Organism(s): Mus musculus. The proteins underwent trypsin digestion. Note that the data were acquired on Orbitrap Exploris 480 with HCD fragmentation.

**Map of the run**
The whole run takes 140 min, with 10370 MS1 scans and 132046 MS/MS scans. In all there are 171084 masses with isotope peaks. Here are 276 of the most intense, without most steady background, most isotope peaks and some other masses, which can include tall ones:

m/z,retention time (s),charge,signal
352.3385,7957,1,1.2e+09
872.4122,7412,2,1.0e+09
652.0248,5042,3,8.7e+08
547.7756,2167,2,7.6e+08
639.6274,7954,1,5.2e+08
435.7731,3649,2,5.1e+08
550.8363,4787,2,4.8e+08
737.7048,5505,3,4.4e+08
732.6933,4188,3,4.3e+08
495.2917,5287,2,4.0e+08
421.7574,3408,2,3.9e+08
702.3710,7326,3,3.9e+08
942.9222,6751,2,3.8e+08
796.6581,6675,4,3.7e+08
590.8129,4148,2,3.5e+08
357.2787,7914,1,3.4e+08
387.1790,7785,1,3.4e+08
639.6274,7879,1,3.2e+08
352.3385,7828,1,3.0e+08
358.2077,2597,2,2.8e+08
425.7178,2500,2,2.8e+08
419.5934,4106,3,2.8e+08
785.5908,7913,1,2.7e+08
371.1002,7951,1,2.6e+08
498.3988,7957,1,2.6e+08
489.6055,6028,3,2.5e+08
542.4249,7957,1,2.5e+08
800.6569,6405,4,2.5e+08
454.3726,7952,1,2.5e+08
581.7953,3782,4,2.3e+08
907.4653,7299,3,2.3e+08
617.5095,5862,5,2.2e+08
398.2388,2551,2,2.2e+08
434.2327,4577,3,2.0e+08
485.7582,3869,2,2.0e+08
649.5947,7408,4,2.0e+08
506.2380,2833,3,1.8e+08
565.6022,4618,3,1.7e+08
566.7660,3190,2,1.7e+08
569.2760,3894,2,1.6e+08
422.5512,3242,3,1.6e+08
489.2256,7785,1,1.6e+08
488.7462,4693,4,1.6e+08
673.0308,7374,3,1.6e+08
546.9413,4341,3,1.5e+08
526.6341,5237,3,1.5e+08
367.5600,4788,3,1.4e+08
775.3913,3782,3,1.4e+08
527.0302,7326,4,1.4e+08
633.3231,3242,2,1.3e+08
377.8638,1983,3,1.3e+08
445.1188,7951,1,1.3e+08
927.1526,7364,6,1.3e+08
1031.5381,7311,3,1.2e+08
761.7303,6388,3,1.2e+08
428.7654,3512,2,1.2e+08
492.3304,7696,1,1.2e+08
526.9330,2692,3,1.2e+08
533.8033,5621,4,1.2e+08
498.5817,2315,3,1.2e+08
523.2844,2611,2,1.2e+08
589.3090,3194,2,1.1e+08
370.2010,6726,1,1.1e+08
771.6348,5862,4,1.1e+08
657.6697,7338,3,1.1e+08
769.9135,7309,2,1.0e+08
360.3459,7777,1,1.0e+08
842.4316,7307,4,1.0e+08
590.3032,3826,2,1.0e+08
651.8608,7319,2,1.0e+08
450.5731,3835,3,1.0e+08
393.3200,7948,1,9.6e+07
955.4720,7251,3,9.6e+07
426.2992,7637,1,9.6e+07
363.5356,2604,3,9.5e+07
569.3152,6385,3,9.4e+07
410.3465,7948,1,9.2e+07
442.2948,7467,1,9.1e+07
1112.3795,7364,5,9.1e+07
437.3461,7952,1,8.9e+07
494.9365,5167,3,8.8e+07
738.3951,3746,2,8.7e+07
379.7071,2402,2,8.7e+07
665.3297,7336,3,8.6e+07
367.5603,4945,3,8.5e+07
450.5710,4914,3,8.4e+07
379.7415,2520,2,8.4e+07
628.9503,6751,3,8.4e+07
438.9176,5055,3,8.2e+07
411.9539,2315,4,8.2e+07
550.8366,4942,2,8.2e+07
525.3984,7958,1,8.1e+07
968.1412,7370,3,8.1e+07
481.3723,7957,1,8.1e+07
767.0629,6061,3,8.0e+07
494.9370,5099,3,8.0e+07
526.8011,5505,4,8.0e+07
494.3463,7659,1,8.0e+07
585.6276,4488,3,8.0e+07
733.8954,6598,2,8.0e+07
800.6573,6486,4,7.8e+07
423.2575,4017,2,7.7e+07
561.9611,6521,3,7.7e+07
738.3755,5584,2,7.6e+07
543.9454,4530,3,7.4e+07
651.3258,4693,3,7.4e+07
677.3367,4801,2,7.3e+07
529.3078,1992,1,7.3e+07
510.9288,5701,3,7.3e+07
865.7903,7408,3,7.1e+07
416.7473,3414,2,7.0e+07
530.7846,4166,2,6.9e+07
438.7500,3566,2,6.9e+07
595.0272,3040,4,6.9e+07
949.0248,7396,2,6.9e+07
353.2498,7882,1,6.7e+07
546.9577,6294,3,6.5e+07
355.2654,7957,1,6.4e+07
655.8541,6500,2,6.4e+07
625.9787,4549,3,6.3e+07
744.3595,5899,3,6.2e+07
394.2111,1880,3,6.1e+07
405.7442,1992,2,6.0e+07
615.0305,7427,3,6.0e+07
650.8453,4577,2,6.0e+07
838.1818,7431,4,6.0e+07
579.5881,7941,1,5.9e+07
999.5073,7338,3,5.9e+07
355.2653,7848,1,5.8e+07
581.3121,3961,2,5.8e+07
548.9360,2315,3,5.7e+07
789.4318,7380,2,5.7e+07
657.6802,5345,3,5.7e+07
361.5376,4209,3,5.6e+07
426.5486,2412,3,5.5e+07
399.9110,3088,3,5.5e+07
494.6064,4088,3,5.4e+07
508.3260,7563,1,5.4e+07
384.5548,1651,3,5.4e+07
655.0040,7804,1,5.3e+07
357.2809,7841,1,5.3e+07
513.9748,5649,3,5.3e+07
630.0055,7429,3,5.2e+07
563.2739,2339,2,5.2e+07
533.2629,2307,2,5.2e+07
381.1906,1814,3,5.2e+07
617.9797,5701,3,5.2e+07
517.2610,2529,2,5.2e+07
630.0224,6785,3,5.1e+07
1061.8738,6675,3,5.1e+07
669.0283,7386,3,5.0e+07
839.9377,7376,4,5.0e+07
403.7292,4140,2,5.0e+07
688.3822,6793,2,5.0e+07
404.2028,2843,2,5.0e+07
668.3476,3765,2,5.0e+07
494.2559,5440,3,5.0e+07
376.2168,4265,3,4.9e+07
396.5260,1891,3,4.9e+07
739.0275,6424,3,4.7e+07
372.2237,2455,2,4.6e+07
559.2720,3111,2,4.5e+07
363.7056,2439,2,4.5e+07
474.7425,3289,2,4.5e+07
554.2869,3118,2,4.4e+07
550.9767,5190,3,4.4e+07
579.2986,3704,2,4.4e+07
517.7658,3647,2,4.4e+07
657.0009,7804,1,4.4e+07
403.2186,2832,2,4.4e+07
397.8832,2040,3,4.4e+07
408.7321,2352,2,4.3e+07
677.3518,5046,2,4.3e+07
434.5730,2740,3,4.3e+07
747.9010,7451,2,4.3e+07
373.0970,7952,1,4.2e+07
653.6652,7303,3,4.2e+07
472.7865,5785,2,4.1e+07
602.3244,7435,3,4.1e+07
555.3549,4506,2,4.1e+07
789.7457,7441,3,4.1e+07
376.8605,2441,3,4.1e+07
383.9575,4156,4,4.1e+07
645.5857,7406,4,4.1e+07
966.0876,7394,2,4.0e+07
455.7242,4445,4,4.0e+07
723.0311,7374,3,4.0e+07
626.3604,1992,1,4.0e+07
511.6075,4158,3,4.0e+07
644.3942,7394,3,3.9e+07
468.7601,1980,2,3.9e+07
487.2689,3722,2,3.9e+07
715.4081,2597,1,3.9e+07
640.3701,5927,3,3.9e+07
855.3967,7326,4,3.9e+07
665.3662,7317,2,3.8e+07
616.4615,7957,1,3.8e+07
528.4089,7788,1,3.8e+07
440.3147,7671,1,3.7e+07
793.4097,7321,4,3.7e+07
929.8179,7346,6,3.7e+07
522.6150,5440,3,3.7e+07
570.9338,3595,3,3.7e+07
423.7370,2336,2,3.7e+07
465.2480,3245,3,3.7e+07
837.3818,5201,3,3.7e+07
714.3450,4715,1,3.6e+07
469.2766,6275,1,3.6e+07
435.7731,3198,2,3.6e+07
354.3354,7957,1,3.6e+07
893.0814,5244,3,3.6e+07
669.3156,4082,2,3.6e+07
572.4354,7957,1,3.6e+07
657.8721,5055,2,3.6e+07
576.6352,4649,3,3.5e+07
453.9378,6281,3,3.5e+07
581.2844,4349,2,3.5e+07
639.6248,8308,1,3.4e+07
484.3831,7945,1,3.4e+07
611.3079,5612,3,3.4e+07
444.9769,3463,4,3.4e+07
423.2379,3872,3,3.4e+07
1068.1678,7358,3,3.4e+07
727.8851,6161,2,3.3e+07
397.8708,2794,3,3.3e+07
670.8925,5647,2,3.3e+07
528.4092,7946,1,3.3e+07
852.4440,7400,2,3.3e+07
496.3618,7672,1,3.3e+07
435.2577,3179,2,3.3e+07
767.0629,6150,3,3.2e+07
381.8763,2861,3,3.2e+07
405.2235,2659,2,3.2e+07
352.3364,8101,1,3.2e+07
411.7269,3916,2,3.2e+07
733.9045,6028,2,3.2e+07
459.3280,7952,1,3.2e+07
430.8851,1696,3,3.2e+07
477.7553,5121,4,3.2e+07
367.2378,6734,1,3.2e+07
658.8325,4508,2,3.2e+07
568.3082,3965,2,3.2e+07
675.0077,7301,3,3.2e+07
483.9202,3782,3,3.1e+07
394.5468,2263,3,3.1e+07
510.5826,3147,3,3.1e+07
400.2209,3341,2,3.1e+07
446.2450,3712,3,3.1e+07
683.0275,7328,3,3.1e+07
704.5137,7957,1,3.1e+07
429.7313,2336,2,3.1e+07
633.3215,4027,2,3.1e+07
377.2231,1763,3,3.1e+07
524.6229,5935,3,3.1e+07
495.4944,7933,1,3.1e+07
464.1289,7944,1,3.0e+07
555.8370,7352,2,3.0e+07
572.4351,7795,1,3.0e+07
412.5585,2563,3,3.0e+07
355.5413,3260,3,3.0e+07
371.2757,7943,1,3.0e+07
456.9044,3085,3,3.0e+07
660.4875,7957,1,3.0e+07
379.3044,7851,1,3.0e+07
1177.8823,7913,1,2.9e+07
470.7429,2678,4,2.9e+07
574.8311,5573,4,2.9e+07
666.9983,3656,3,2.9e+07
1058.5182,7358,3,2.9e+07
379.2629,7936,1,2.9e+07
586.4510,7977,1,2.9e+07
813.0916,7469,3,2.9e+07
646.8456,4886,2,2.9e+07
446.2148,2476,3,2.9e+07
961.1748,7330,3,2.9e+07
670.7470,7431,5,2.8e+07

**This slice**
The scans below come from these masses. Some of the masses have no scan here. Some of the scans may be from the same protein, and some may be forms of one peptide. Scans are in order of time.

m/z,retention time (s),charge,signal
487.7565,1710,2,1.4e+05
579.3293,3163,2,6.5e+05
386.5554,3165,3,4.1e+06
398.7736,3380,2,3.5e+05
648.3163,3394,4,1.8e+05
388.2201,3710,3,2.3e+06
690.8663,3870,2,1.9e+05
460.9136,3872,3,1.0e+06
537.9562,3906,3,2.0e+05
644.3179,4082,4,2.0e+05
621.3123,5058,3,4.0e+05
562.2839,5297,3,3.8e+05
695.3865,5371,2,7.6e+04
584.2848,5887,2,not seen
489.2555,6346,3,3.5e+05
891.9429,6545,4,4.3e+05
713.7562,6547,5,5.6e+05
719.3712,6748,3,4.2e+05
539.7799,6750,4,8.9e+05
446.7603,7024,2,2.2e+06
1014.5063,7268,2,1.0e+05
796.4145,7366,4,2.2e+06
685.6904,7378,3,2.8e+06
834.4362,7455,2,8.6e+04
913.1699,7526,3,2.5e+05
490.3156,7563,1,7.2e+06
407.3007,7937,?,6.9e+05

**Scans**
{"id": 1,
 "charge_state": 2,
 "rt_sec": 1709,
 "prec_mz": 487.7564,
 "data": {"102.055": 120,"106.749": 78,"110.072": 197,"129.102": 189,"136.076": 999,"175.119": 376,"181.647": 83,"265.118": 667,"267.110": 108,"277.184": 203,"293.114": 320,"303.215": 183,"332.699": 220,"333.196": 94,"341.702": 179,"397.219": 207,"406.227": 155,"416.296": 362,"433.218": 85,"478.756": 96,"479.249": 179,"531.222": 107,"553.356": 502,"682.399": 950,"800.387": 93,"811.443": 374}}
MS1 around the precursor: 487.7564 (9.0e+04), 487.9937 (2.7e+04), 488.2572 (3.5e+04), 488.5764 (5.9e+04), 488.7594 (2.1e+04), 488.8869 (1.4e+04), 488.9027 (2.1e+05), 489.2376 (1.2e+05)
Proposed sequence: YEEHLKR - 99%
Fragment ions: y1 175.119; y2 303.215; y3 416.296; y4 553.356; y4^2+ 277.184; y5 682.399; y5^2+ 341.702; y6 811.443; y6^2+ 406.227; b2 293.114; b6 800.387; y5-H2O^2+ 332.699; y5-NH3^2+ 333.196; y6-H2O^2+ 397.219; a2 265.118; p-H2O^2+ 478.756; p-NH3^2+ 479.249; EH internal 267.110; Imm-E 102.055; Imm-H 110.072; Imm-Y 136.076

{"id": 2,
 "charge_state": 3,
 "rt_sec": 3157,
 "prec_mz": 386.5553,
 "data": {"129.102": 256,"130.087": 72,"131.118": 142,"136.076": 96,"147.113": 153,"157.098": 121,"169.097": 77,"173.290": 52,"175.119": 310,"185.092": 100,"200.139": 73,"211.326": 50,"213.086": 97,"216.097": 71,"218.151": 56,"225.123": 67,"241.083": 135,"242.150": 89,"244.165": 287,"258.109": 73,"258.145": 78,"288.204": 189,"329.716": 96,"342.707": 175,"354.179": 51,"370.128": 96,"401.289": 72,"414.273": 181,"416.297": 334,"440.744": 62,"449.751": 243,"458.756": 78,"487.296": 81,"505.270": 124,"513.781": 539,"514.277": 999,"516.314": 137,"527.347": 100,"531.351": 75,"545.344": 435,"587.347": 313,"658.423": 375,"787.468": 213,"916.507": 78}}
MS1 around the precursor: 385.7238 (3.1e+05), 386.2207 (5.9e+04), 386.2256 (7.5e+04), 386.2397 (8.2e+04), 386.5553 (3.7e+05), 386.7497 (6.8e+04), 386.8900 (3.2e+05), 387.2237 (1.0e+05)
Proposed sequence: IQEELEKLR - 99%
Fragment ions: y1 175.119; y2 288.204; y3 416.297; y4 545.344; y5 658.423; y5^2+ 329.716; y6 787.468; y7 916.507; y7^2+ 458.756; b2 242.150; y3-NH3^2+ 200.139; y7-H2O^2+ 449.751; y8-H2O^2+ 513.781; y8-NH3^2+ 514.277; b2-NH3 225.123; QE internal 258.109; EK internal 258.145

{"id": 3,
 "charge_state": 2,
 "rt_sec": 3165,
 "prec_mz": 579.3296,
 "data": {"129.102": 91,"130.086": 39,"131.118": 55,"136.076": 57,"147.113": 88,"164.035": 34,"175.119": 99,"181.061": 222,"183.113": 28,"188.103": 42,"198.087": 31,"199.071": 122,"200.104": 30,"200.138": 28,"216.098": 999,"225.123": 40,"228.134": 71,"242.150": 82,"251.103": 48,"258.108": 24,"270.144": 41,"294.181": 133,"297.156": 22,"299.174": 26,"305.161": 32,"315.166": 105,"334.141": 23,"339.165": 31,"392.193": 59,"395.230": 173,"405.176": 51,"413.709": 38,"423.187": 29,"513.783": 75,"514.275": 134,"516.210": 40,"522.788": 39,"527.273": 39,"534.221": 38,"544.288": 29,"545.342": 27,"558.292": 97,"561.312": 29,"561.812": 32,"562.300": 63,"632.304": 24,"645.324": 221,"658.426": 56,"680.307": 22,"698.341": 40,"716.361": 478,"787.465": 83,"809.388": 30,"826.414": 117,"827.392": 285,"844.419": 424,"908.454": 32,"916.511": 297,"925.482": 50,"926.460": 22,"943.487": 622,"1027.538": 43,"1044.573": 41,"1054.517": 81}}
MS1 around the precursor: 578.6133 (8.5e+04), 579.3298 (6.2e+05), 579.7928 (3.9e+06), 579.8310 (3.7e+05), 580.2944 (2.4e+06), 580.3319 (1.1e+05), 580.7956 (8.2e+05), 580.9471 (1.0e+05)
Same neutral mass as scan 2, at another charge and at about the same time. Recurring here: scan 2's b2, y1, y4, y5, y6 and y7.
Proposed sequence: IQEELEKLR - 99%
Fragment ions: y1 175.119; y4 545.342; y5 658.426; y6 787.465; y7 916.511; y8 1044.573; y8^2+ 522.788; b2 242.150; y8-NH3 1027.538; y8-H2O^2+ 513.783; y8-NH3^2+ 514.275; b2-NH3 225.123
Further peaks fit a co-eluting peptide: SQVQASYTFK [z=2] - y1 147.113; b2 216.098; y2 294.181; b3 315.166; y3 395.230; y4 558.292; y5 645.324; y6 716.361; y7 844.419; y8 943.487

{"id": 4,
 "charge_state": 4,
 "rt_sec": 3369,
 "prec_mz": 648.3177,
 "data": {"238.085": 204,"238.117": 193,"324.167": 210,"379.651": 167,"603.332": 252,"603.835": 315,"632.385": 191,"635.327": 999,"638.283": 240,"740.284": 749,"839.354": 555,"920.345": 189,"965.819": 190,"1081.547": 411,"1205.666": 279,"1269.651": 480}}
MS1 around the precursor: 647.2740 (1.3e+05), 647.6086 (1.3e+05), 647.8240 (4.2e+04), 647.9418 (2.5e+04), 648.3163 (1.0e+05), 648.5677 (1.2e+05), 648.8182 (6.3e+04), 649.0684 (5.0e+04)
Proposed sequence: SHVEDGDVAGSPAVPPAEQDPM[Oxidation]KLK - 60%
Fragment ions: y5 632.385; y11 1269.651; y11^2+ 635.327; b3 324.167; b7 740.284; b8 839.354; y11-CH4SO^2+ 603.332; y11-CH4SO^2+ isotope 603.835

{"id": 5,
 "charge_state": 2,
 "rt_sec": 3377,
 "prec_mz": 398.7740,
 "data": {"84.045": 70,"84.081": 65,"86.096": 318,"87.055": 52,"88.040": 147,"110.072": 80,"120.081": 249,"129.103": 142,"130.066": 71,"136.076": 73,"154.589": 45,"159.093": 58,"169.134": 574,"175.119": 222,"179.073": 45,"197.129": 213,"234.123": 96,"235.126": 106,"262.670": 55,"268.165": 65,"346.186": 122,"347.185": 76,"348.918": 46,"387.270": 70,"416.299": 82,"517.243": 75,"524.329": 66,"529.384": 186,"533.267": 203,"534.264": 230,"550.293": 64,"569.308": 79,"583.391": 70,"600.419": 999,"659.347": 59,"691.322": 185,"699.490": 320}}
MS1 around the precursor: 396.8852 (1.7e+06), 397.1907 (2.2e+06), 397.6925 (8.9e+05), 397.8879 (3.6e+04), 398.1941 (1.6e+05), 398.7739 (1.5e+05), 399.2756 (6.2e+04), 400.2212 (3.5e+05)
Proposed sequence: PVAILKR - 99%
Fragment ions: y1 175.119; y3 416.299; y4 529.384; y5 600.419; y6 699.490; b2 197.129; b3 268.165; y5-NH3 583.391; a2 169.134; Imm-K-NH3 84.081; Imm-L/I 86.096

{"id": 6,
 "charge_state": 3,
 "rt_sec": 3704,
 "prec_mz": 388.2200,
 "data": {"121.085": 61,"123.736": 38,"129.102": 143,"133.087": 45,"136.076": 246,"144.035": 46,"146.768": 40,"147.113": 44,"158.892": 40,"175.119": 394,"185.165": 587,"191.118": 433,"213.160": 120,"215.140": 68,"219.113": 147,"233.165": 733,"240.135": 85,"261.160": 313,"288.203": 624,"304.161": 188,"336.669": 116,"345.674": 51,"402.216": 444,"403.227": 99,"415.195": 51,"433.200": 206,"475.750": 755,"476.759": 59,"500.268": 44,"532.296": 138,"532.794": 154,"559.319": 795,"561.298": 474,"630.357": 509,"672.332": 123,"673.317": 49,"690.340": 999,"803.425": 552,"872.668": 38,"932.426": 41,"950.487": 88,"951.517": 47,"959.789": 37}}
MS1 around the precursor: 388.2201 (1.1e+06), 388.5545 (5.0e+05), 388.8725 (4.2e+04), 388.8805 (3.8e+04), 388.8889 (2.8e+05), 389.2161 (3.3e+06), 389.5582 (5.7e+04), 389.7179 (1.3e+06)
Proposed sequence: VLFLEKEER - 99%
Fragment ions: y1 175.119; y2 304.161; y3 433.200; y4 561.298; y5 690.340; y5^2+ 345.674; y6 803.425; y6^2+ 402.216; y7 950.487; y7^2+ 475.750; y8^2+ 532.296; b2 213.160; y3-H2O 415.195; y5-H2O 672.332; y5-NH3 673.317; y5-H2O^2+ 336.669; a2 185.165; LF-CO internal 233.165; LF internal 261.160; LEKE internal 500.268; y8^2+ isotope 532.794

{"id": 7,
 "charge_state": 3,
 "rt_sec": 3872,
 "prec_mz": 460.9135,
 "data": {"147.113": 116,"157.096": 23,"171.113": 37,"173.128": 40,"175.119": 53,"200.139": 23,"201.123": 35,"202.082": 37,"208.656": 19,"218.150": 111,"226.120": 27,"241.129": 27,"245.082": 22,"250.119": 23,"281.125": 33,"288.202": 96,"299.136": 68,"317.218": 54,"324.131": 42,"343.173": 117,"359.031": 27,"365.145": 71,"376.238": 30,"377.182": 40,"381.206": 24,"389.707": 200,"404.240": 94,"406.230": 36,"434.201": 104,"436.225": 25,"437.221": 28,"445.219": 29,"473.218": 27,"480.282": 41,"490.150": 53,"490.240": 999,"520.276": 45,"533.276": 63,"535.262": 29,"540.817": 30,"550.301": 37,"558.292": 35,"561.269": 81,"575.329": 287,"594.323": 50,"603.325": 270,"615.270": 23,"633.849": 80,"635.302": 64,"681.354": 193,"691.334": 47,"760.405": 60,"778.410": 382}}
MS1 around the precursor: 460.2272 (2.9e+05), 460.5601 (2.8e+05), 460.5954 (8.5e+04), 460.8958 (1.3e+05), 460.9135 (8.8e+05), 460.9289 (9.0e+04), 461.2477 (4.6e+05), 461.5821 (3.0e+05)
Proposed sequence: REGFIPSNYVAK - 99%
Fragment ions: y1 147.113; y2 218.150; y3 317.218; y4 480.282; y5 594.323; y6 681.354; y7 778.410; y7^2+ 389.707; b3 343.173; b4 490.240; b5 603.325; y2-H2O 200.139; y2-NH3 201.123; y7-H2O 760.405; b4-NH3 473.218; a5 575.329; VA internal 171.113; SN internal 202.082; PSN-H2O internal 281.125; PSN internal 299.136; SNY internal 365.145; NYV internal 377.182; PSNYV internal 561.269

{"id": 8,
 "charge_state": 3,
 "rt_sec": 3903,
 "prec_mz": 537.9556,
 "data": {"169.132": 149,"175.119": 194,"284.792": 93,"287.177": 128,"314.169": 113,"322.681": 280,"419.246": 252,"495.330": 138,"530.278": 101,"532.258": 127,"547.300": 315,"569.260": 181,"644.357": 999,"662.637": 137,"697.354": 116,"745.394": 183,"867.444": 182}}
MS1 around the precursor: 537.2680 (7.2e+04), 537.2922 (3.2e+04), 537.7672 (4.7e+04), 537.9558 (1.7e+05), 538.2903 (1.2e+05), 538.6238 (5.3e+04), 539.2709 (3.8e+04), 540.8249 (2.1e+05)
Proposed sequence: GLKPVQEDTPQLMR - 90%
Fragment ions: y1 175.119; y3 419.246; y4 547.300; y5 644.357; y5^2+ 322.681; y6 745.394; b5 495.330; b8 867.444; y4-NH3 530.278; y5-NH3^2+ 314.169; PVQED internal 569.260

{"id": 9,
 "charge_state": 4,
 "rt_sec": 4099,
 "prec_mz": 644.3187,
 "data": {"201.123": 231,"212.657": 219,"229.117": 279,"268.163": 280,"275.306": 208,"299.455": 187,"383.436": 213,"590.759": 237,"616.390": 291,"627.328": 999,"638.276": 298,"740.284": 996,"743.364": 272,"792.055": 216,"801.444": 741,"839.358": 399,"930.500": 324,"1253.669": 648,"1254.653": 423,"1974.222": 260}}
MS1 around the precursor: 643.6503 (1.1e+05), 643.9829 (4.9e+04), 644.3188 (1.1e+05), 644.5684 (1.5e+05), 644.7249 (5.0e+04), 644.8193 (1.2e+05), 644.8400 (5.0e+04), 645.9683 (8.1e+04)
Proposed sequence: SHVEDGDVAGSPAVPPAEQDPMKLK - 60%
Fragment ions: y5 616.390; y11 1253.669; y11^2+ 627.328; b7 740.284; b8 839.358

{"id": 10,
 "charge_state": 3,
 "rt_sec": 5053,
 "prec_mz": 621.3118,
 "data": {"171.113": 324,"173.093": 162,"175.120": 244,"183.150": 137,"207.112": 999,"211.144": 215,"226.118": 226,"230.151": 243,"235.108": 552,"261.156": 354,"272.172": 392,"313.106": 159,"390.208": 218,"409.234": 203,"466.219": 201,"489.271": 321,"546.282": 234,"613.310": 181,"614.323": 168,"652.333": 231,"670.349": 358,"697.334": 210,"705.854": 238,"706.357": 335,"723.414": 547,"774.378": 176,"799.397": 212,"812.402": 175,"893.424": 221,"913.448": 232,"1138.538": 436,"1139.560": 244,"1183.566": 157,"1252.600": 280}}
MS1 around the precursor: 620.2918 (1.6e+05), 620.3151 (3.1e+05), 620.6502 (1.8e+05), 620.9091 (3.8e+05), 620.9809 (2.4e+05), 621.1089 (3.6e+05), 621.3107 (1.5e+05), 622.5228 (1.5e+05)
Proposed sequence: YAVFKNPQNFYLDNK via the M+1 peak - 95%
Fragment ions: y2 261.156; y4 489.271; y5 652.333; y6 799.397; y7 913.448; y9 1138.538; y10 1252.600; b2 235.108; b6-NH3 706.357; a2 207.112; AV internal 171.113; PQ internal 226.118

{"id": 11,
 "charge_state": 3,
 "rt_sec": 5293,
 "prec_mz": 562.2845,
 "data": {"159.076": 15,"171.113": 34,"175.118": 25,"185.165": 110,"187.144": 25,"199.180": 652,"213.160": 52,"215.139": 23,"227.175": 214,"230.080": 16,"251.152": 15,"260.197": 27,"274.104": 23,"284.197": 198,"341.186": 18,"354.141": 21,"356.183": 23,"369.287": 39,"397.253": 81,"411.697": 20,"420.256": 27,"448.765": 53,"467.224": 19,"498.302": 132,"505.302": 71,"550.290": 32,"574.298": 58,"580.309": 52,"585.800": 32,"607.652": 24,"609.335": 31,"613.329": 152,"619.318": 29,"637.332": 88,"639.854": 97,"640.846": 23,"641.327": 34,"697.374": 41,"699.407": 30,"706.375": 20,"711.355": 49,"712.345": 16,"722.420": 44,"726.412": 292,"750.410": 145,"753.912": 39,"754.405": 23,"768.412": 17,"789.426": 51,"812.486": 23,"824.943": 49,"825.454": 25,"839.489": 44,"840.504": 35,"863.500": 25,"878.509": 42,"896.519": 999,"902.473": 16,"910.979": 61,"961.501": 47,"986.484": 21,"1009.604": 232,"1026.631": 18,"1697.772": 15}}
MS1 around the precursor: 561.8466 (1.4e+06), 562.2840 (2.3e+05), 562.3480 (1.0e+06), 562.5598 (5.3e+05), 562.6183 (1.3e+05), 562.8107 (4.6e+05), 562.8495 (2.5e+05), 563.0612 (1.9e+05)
Proposed sequence: EGSLQALFQHGGDVAR - 90%
Fragment ions: y1 175.118; y6 574.298; y7 711.355; y7^2+ 356.183; y9 986.484; y10^2+ 550.290; y11^2+ 585.800; y13^2+ 706.375; b3 274.104; y8-NH3^2+ 411.697; y12-NH3^2+ 641.327; y13-H2O^2+ 697.374; a2 159.076
Further peaks fit a co-eluting peptide: ILGLLDTHLK [z=2] - b2 227.175; y2 260.197; b3 284.197; y4 498.302; y5 613.329; y6 726.412; b8 863.500; y8 896.519; y9 1009.604

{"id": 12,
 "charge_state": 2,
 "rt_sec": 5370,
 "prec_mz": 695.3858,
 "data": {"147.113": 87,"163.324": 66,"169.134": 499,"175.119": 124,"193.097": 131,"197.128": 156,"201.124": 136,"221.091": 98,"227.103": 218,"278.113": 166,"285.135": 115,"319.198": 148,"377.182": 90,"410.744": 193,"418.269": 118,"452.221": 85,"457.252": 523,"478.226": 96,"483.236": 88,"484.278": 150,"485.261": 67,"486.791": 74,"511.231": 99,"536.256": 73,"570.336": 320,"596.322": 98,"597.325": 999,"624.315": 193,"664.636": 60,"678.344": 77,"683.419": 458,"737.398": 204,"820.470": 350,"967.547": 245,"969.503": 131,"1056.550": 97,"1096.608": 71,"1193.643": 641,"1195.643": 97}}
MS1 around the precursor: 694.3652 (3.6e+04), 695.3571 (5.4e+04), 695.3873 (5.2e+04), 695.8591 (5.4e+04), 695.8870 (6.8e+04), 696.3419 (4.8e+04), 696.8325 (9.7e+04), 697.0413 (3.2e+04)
Proposed sequence: PVPEFHLLPGQR - 99%
Fragment ions: y1 175.119; y4 457.252; y5 570.336; y6 683.419; y7^2+ 410.744; y8 967.547; y8^2+ 484.278; y10 1193.643; y10^2+ 597.325; b2 197.128; a2 169.134; PE internal 227.103; FH internal 285.135; PEFH internal 511.231; PEFHL internal 624.315; PEFHLL internal 737.398

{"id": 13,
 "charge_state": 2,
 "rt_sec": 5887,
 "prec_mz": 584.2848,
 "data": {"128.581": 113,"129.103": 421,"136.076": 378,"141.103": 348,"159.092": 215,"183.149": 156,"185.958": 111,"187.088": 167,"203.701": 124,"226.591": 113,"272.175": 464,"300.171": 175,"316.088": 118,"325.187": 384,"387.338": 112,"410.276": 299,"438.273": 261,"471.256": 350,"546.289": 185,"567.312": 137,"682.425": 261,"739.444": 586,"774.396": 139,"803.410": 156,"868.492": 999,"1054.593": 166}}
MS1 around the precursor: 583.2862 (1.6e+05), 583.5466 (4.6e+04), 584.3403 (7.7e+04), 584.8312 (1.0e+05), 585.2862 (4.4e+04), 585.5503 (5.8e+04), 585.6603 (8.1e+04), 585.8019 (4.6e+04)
Proposed sequence: KSYENQAEAK - 60%
Fragment ions: y5 546.289; y1-H2O 129.103; Imm-Y 136.076

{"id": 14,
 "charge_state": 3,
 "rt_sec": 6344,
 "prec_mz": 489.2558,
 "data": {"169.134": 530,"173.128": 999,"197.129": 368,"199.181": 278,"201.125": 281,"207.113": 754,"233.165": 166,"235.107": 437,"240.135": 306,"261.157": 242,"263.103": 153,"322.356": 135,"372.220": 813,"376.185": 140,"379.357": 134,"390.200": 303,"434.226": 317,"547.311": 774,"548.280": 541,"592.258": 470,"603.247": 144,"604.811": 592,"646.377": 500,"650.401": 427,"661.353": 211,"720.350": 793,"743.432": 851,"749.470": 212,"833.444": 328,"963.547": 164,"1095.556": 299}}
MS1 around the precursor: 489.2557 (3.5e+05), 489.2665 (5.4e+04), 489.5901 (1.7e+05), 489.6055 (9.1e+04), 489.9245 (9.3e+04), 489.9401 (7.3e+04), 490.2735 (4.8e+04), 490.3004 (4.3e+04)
Proposed sequence: GSLLDFLKSDEGGK - 99%
Fragment ions: y3 261.157; y4 390.200; y6 592.258; y7 720.350; y8 833.444; y10^2+ 548.280; y11^2+ 604.811; y12^2+ 661.353; b3-H2O 240.135; LDF internal 376.185

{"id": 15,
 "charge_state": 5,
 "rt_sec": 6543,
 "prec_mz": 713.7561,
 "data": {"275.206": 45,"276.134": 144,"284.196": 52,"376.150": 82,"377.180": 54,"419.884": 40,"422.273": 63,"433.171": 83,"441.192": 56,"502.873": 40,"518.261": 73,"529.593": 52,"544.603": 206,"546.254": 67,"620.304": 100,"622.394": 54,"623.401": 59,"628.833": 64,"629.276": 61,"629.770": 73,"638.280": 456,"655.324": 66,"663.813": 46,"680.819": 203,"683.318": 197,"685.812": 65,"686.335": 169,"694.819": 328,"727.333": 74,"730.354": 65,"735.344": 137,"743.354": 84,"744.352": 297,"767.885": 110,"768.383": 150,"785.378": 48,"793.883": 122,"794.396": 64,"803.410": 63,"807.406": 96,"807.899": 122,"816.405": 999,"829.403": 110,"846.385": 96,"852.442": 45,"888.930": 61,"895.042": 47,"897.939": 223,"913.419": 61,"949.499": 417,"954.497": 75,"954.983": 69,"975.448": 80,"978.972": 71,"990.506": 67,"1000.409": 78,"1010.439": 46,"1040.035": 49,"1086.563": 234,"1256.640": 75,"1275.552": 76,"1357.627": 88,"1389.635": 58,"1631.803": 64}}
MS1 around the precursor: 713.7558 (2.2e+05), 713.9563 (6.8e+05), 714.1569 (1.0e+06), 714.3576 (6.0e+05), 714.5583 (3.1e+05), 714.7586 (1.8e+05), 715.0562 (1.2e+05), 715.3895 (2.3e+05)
Proposed sequence: FQTKDPEEQGDIVVALYPYDGIHPDDLSFKK - 99%
Fragment ions: y2 275.206; y3 422.273; y5 622.394; y7 852.442; y8 949.499; y9 1086.563; y11 1256.640; y11^2+ 628.833; y13^2+ 767.885; y14 1631.803; y14^2+ 816.405; y14^3+ 544.603; y15^2+ 897.939; y16^2+ 954.497; b2 276.134; b3 377.180; b5 620.304; b7 846.385; b8 975.448; b11 1275.552; b11^2+ 638.280; b12^2+ 694.819; b13^2+ 744.352; b14^2+ 793.883; b15^2+ 829.403; y14-H2O^2+ 807.406; y14-NH3^2+ 807.899; y15-H2O^2+ 888.930; b11-H2O^2+ 629.276; b11-NH3^2+ 629.770; b12-H2O^2+ 685.812; b13-H2O^2+ 735.344; b14-NH3^2+ 785.378; VAL internal 284.196; PYD internal 376.150; PYDG internal 433.171; PYDGI internal 546.254; PYDGIH internal 683.318; y13^2+ isotope 768.383

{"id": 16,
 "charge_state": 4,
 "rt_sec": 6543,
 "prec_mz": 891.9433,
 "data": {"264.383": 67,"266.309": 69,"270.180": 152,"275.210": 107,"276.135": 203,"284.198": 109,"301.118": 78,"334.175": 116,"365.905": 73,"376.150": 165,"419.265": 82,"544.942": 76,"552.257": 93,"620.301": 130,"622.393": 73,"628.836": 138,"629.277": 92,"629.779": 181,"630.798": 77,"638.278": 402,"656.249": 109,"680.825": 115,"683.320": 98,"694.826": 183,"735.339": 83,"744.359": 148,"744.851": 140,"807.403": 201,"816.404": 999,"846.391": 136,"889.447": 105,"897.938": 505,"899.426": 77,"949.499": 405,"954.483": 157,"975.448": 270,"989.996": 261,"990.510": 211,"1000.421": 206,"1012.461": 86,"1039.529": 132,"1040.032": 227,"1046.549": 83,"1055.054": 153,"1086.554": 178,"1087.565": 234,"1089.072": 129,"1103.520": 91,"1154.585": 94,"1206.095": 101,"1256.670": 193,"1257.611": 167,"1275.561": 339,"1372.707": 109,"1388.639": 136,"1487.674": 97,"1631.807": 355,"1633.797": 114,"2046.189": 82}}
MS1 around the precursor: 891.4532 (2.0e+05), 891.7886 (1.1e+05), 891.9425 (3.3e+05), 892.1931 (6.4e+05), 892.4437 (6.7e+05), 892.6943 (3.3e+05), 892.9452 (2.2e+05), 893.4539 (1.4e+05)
Same neutral mass as scan 15, at another charge and at about the same time. Shared peaks include that scan's y5, y8, y9, y11^2+, y14, y14^2+, y15^2+ and y16^2+.
Proposed sequence: FQTKDPEEQGDIVVALYPYDGIHPDDLSFKK - 99%
Fragment ions: y2 275.210; y5 622.393; y8 949.499; y9 1086.554; y11 1256.670; y11^2+ 628.836; y14 1631.807; y14^2+ 816.404; y15^2+ 897.938; y16^2+ 954.483; y17^2+ 989.996; y18^2+ 1039.529; y19^2+ 1089.072; b2 276.135; b5 620.301; b7 846.391; b8 975.448; b9 1103.520; b9^2+ 552.257; b11 1275.561; b11^2+ 638.278; b12 1388.639; b12^2+ 694.826; b13 1487.674; b13^2+ 744.359; y14-H2O^2+ 807.403; b11-H2O^2+ 629.277; b13-H2O^2+ 735.339; VVA internal 270.180; VAL internal 284.198; PYD internal 376.150; PEEQGD internal 656.249; PYDGIH internal 683.320; y18^2+ isotope 1040.032; y9 isotope 1087.565

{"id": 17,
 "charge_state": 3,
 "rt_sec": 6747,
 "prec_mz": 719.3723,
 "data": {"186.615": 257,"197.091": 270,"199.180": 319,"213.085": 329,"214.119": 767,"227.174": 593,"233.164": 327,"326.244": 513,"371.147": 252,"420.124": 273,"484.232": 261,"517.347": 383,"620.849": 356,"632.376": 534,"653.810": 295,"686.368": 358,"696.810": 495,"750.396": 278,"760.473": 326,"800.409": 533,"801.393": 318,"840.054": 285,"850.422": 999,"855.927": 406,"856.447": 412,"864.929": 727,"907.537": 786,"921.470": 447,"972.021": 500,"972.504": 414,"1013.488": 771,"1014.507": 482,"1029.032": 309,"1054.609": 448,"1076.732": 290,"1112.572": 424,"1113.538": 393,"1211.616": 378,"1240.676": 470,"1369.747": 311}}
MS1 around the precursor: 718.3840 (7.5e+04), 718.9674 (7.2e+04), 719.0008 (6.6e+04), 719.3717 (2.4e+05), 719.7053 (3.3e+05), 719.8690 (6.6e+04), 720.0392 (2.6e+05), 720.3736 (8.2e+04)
Proposed sequence: VNTLETEEWFFKDITRK - 99%
Fragment ions: y4 517.347; y5 632.376; y6 760.473; y7 907.537; y8 1054.609; y9 1240.676; y9^2+ 620.849; y10 1369.747; y12^2+ 800.409; y13^2+ 864.929; y14^2+ 921.470; y16^2+ 1029.032; b2 214.119; y13-H2O^2+ 855.927; b2-NH3 197.091

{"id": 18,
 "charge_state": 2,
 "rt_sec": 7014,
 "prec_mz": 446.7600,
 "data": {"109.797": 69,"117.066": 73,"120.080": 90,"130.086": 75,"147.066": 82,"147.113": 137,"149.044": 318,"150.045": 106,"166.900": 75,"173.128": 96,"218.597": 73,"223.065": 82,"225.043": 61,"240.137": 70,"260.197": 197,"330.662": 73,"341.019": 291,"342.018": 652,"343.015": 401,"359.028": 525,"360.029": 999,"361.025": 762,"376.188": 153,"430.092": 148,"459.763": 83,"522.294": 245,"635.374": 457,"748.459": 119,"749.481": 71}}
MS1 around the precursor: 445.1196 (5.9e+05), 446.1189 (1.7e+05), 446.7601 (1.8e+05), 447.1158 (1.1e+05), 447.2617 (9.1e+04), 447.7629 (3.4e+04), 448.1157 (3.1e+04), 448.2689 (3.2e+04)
Proposed sequence: GSLLDFLK - 99%
Fragment ions: y1 147.113; y2 260.197; y4 522.294; y5 635.374; y6 748.459; y1-NH3 130.086; b3-H2O 240.137; a2 117.066; LDF internal 376.188; Imm-F 120.080

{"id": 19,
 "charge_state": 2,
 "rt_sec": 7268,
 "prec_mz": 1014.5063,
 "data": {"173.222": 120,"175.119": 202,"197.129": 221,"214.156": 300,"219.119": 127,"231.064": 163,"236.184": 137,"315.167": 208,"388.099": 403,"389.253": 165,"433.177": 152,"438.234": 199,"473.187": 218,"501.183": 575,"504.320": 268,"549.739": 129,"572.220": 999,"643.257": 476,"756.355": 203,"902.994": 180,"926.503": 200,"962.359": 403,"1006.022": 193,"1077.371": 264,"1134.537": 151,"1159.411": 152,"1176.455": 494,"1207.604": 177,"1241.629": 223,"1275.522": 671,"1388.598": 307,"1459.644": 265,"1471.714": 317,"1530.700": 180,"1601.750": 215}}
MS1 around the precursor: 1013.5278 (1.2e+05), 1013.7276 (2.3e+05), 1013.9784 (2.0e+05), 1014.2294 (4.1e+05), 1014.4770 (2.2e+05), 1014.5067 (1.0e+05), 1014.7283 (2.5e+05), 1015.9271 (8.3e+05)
Compared with scan 17, this peptide measures about 128.10 Da lighter. Shifted by that mass: scan 17's y4 to 389.253 (y3 here), y8 to 926.503 (y7 here), y10 to 1241.629 (y9 here).
Proposed sequence: VNTLETEEWFFKDITR - 90%
Fragment ions: y1 175.119; y3 389.253; y7 926.503; y9 1241.629; y11 1471.714; b3 315.167

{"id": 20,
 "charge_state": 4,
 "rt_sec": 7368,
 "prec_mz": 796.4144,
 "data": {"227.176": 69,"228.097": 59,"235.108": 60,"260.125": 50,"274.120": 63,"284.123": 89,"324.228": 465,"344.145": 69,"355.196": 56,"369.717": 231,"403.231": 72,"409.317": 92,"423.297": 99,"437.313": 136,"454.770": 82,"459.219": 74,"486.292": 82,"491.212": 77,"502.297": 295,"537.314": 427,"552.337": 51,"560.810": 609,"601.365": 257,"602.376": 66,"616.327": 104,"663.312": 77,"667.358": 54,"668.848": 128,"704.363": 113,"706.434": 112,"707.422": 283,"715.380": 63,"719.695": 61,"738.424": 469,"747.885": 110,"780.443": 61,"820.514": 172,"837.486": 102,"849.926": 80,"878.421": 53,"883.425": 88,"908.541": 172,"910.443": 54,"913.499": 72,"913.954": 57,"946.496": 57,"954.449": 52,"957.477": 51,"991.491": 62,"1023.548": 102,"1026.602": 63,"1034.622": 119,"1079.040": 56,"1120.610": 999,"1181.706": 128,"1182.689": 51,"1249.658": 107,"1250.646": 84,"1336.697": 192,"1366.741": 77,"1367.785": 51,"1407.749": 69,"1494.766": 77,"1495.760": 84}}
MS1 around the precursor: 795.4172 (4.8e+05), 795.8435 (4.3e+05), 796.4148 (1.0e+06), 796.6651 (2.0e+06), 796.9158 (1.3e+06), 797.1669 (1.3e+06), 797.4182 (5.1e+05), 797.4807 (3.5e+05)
Proposed sequence: LPLIVEDFVKDSGAGFSASEPDAVHVVLDR - 99%
Fragment ions: y3 403.231; y4 502.297; y5 601.365; y6 738.424; y6^2+ 369.717; y7 837.486; y8 908.541; y8^2+ 454.770; y9 1023.548; y10 1120.610; y10^2+ 560.810; y11 1249.658; y12 1336.697; y12^2+ 668.848; y13 1407.749; y13^2+ 704.363; y14 1494.766; y14^2+ 747.885; y16^2+ 849.926; y18^2+ 913.954; y19^2+ 957.477; y21^2+ 1079.040; y21^3+ 719.695; y28^3+ 991.491; b3 324.228; b4 437.313; b7 780.443; b9 1026.602; y11-H2O^2+ 616.327; b29-H2O^2+ 1495.760; a4 409.317; LI internal 227.176; FS internal 235.108; PDA internal 284.123; VED internal 344.145; PLIV internal 423.297; VEDF internal 491.212; PLIVE internal 552.337

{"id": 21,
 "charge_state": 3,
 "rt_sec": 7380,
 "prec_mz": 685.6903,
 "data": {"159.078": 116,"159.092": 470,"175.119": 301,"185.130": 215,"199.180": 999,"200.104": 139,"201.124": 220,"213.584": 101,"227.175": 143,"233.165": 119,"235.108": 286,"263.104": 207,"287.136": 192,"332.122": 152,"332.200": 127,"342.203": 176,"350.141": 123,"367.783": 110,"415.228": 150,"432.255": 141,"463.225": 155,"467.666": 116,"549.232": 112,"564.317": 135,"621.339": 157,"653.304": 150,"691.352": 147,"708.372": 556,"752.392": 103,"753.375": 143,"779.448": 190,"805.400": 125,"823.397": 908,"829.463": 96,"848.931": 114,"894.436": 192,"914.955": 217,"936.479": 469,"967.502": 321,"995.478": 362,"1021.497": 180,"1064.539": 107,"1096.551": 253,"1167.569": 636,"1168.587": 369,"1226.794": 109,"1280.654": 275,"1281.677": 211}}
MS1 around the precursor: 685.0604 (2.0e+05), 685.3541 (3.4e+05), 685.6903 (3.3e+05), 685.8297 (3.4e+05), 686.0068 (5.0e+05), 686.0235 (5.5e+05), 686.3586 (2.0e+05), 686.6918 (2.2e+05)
Proposed sequence: LIDFSAQIAEGMAYIERK - 90%
Fragment ions: y3 432.255; y6 779.448; y8 967.502; y9 1096.551; y10 1167.569; y11 1280.654; y16^2+ 914.955; b2 227.175; b3 342.203; y3-NH3 415.228; y15-NH3^2+ 848.931; a2 199.180; SAQ internal 287.136

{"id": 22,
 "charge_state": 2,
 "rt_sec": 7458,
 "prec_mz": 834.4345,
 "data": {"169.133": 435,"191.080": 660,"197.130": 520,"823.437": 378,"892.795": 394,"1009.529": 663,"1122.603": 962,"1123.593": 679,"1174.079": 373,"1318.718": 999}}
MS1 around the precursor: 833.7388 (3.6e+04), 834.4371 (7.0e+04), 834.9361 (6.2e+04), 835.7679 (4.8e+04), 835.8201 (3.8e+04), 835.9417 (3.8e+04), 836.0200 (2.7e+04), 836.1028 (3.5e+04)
Proposed sequence: YWPVLDATFVMVAR - 90%
Fragment ions: y7 823.437; y9 1009.529; y10 1122.603; y12 1318.718; PV-CO internal 169.133; PV internal 197.130

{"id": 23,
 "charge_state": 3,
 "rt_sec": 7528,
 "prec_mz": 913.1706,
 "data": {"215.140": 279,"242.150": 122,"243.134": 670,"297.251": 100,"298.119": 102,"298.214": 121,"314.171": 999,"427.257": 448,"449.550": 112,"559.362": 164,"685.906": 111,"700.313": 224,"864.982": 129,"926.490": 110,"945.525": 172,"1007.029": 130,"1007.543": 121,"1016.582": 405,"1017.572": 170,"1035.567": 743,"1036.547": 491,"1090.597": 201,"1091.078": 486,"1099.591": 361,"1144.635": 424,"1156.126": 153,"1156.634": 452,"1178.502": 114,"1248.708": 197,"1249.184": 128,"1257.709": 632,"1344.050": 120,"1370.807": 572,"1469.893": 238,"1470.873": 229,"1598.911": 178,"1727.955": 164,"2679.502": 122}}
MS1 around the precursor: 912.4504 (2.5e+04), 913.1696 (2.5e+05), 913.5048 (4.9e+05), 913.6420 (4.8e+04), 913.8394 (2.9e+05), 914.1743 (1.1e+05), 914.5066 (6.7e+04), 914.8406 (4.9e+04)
Proposed sequence: LEALLQGGEVEEVILQAEKELSLAR - 99%
Fragment ions: y5 559.362; y8 945.525; y9 1016.582; y10 1144.635; y11 1257.709; y12 1370.807; y12^2+ 685.906; y13 1469.893; y14 1598.911; y15 1727.955; y19^2+ 1035.567; y20^2+ 1099.591; y21^2+ 1156.126; b2 243.134; b3 314.171; b4 427.257; y20-H2O^2+ 1090.597; y20-NH3^2+ 1091.078; a2 215.140; LQ internal 242.150; ALL internal 298.214

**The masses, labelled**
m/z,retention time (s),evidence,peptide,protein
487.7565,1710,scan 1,YEEHLKR,Erh
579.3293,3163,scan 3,IQEELEKLR,Rrbp1
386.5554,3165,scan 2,IQEELEKLR,Rrbp1
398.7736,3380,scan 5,PVAILKR,Rrbp1
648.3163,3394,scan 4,SHVEDGDVAGSPAVPPAEQDPM[Oxidation]KLK (uncertain),"Rrbp1, if the peptide is right"
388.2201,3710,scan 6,VLFLEKEER,Apbb1ip
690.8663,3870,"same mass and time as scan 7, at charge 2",REGFIPSNYVAK,Lyn
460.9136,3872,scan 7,REGFIPSNYVAK,Lyn
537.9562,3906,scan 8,GLKPVQEDTPQLMR,Rassf2
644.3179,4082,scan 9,SHVEDGDVAGSPAVPPAEQDPMKLK (uncertain),"Rrbp1, if the peptide is right"
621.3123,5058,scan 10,YAVFKNPQNFYLDNK via the M+1 peak,Apbb1ip
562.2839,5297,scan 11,EGSLQALFQHGGDVAR,Rnf31
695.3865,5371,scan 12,PVPEFHLLPGQR,Lyn
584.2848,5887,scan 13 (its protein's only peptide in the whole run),KSYENQAEAK (uncertain),"Zfhx4, if the peptide is right (rests on one peptide)"
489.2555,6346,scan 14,GSLLDFLKSDEGGK,Lyn
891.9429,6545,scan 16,FQTKDPEEQGDIVVALYPYDGIHPDDLSFKK,Lyn
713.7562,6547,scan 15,FQTKDPEEQGDIVVALYPYDGIHPDDLSFKK,Lyn
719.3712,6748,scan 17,VNTLETEEWFFKDITRK,Lyn
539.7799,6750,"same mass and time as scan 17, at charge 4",VNTLETEEWFFKDITRK,Lyn
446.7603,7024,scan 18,GSLLDFLK,Lyn (or a close relative)
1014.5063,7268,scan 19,VNTLETEEWFFKDITR,Lyn
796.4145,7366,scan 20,LPLIVEDFVKDSGAGFSASEPDAVHVVLDR,Gatd1
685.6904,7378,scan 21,LIDFSAQIAEGMAYIERK,Lyn
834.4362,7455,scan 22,YWPVLDATFVMVAR,Acot9
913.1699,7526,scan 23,LEALLQGGEVEEVILQAEKELSLAR,Ndufa5
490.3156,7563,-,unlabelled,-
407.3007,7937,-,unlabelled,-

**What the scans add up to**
- Scans 2, 3 and 5: 2 peptides of Ribosome-binding protein 1 (Rrbp1, Q99PL5). These scans cover residues 897-903 and 1520-1528 of its 1605 residues. Scans 4 and 9 may belong here too.
- Scans 6 and 10: 2 peptides of Amyloid beta A4 precursor protein-binding family B member 1-interacting protein (Apbb1ip, Q8R5A3). These scans cover residues 258-281 of its 670 residues.
- Scans 7, 12, 14, 15, 16, 17, 18, 19 and 21: 8 peptides of Tyrosine-protein kinase Lyn (Lyn, P25911). These scans cover residues 44-86, 109-137, 325-338 and 344-361 of its 512 residues. 1 of the peptides could also come from a close relative.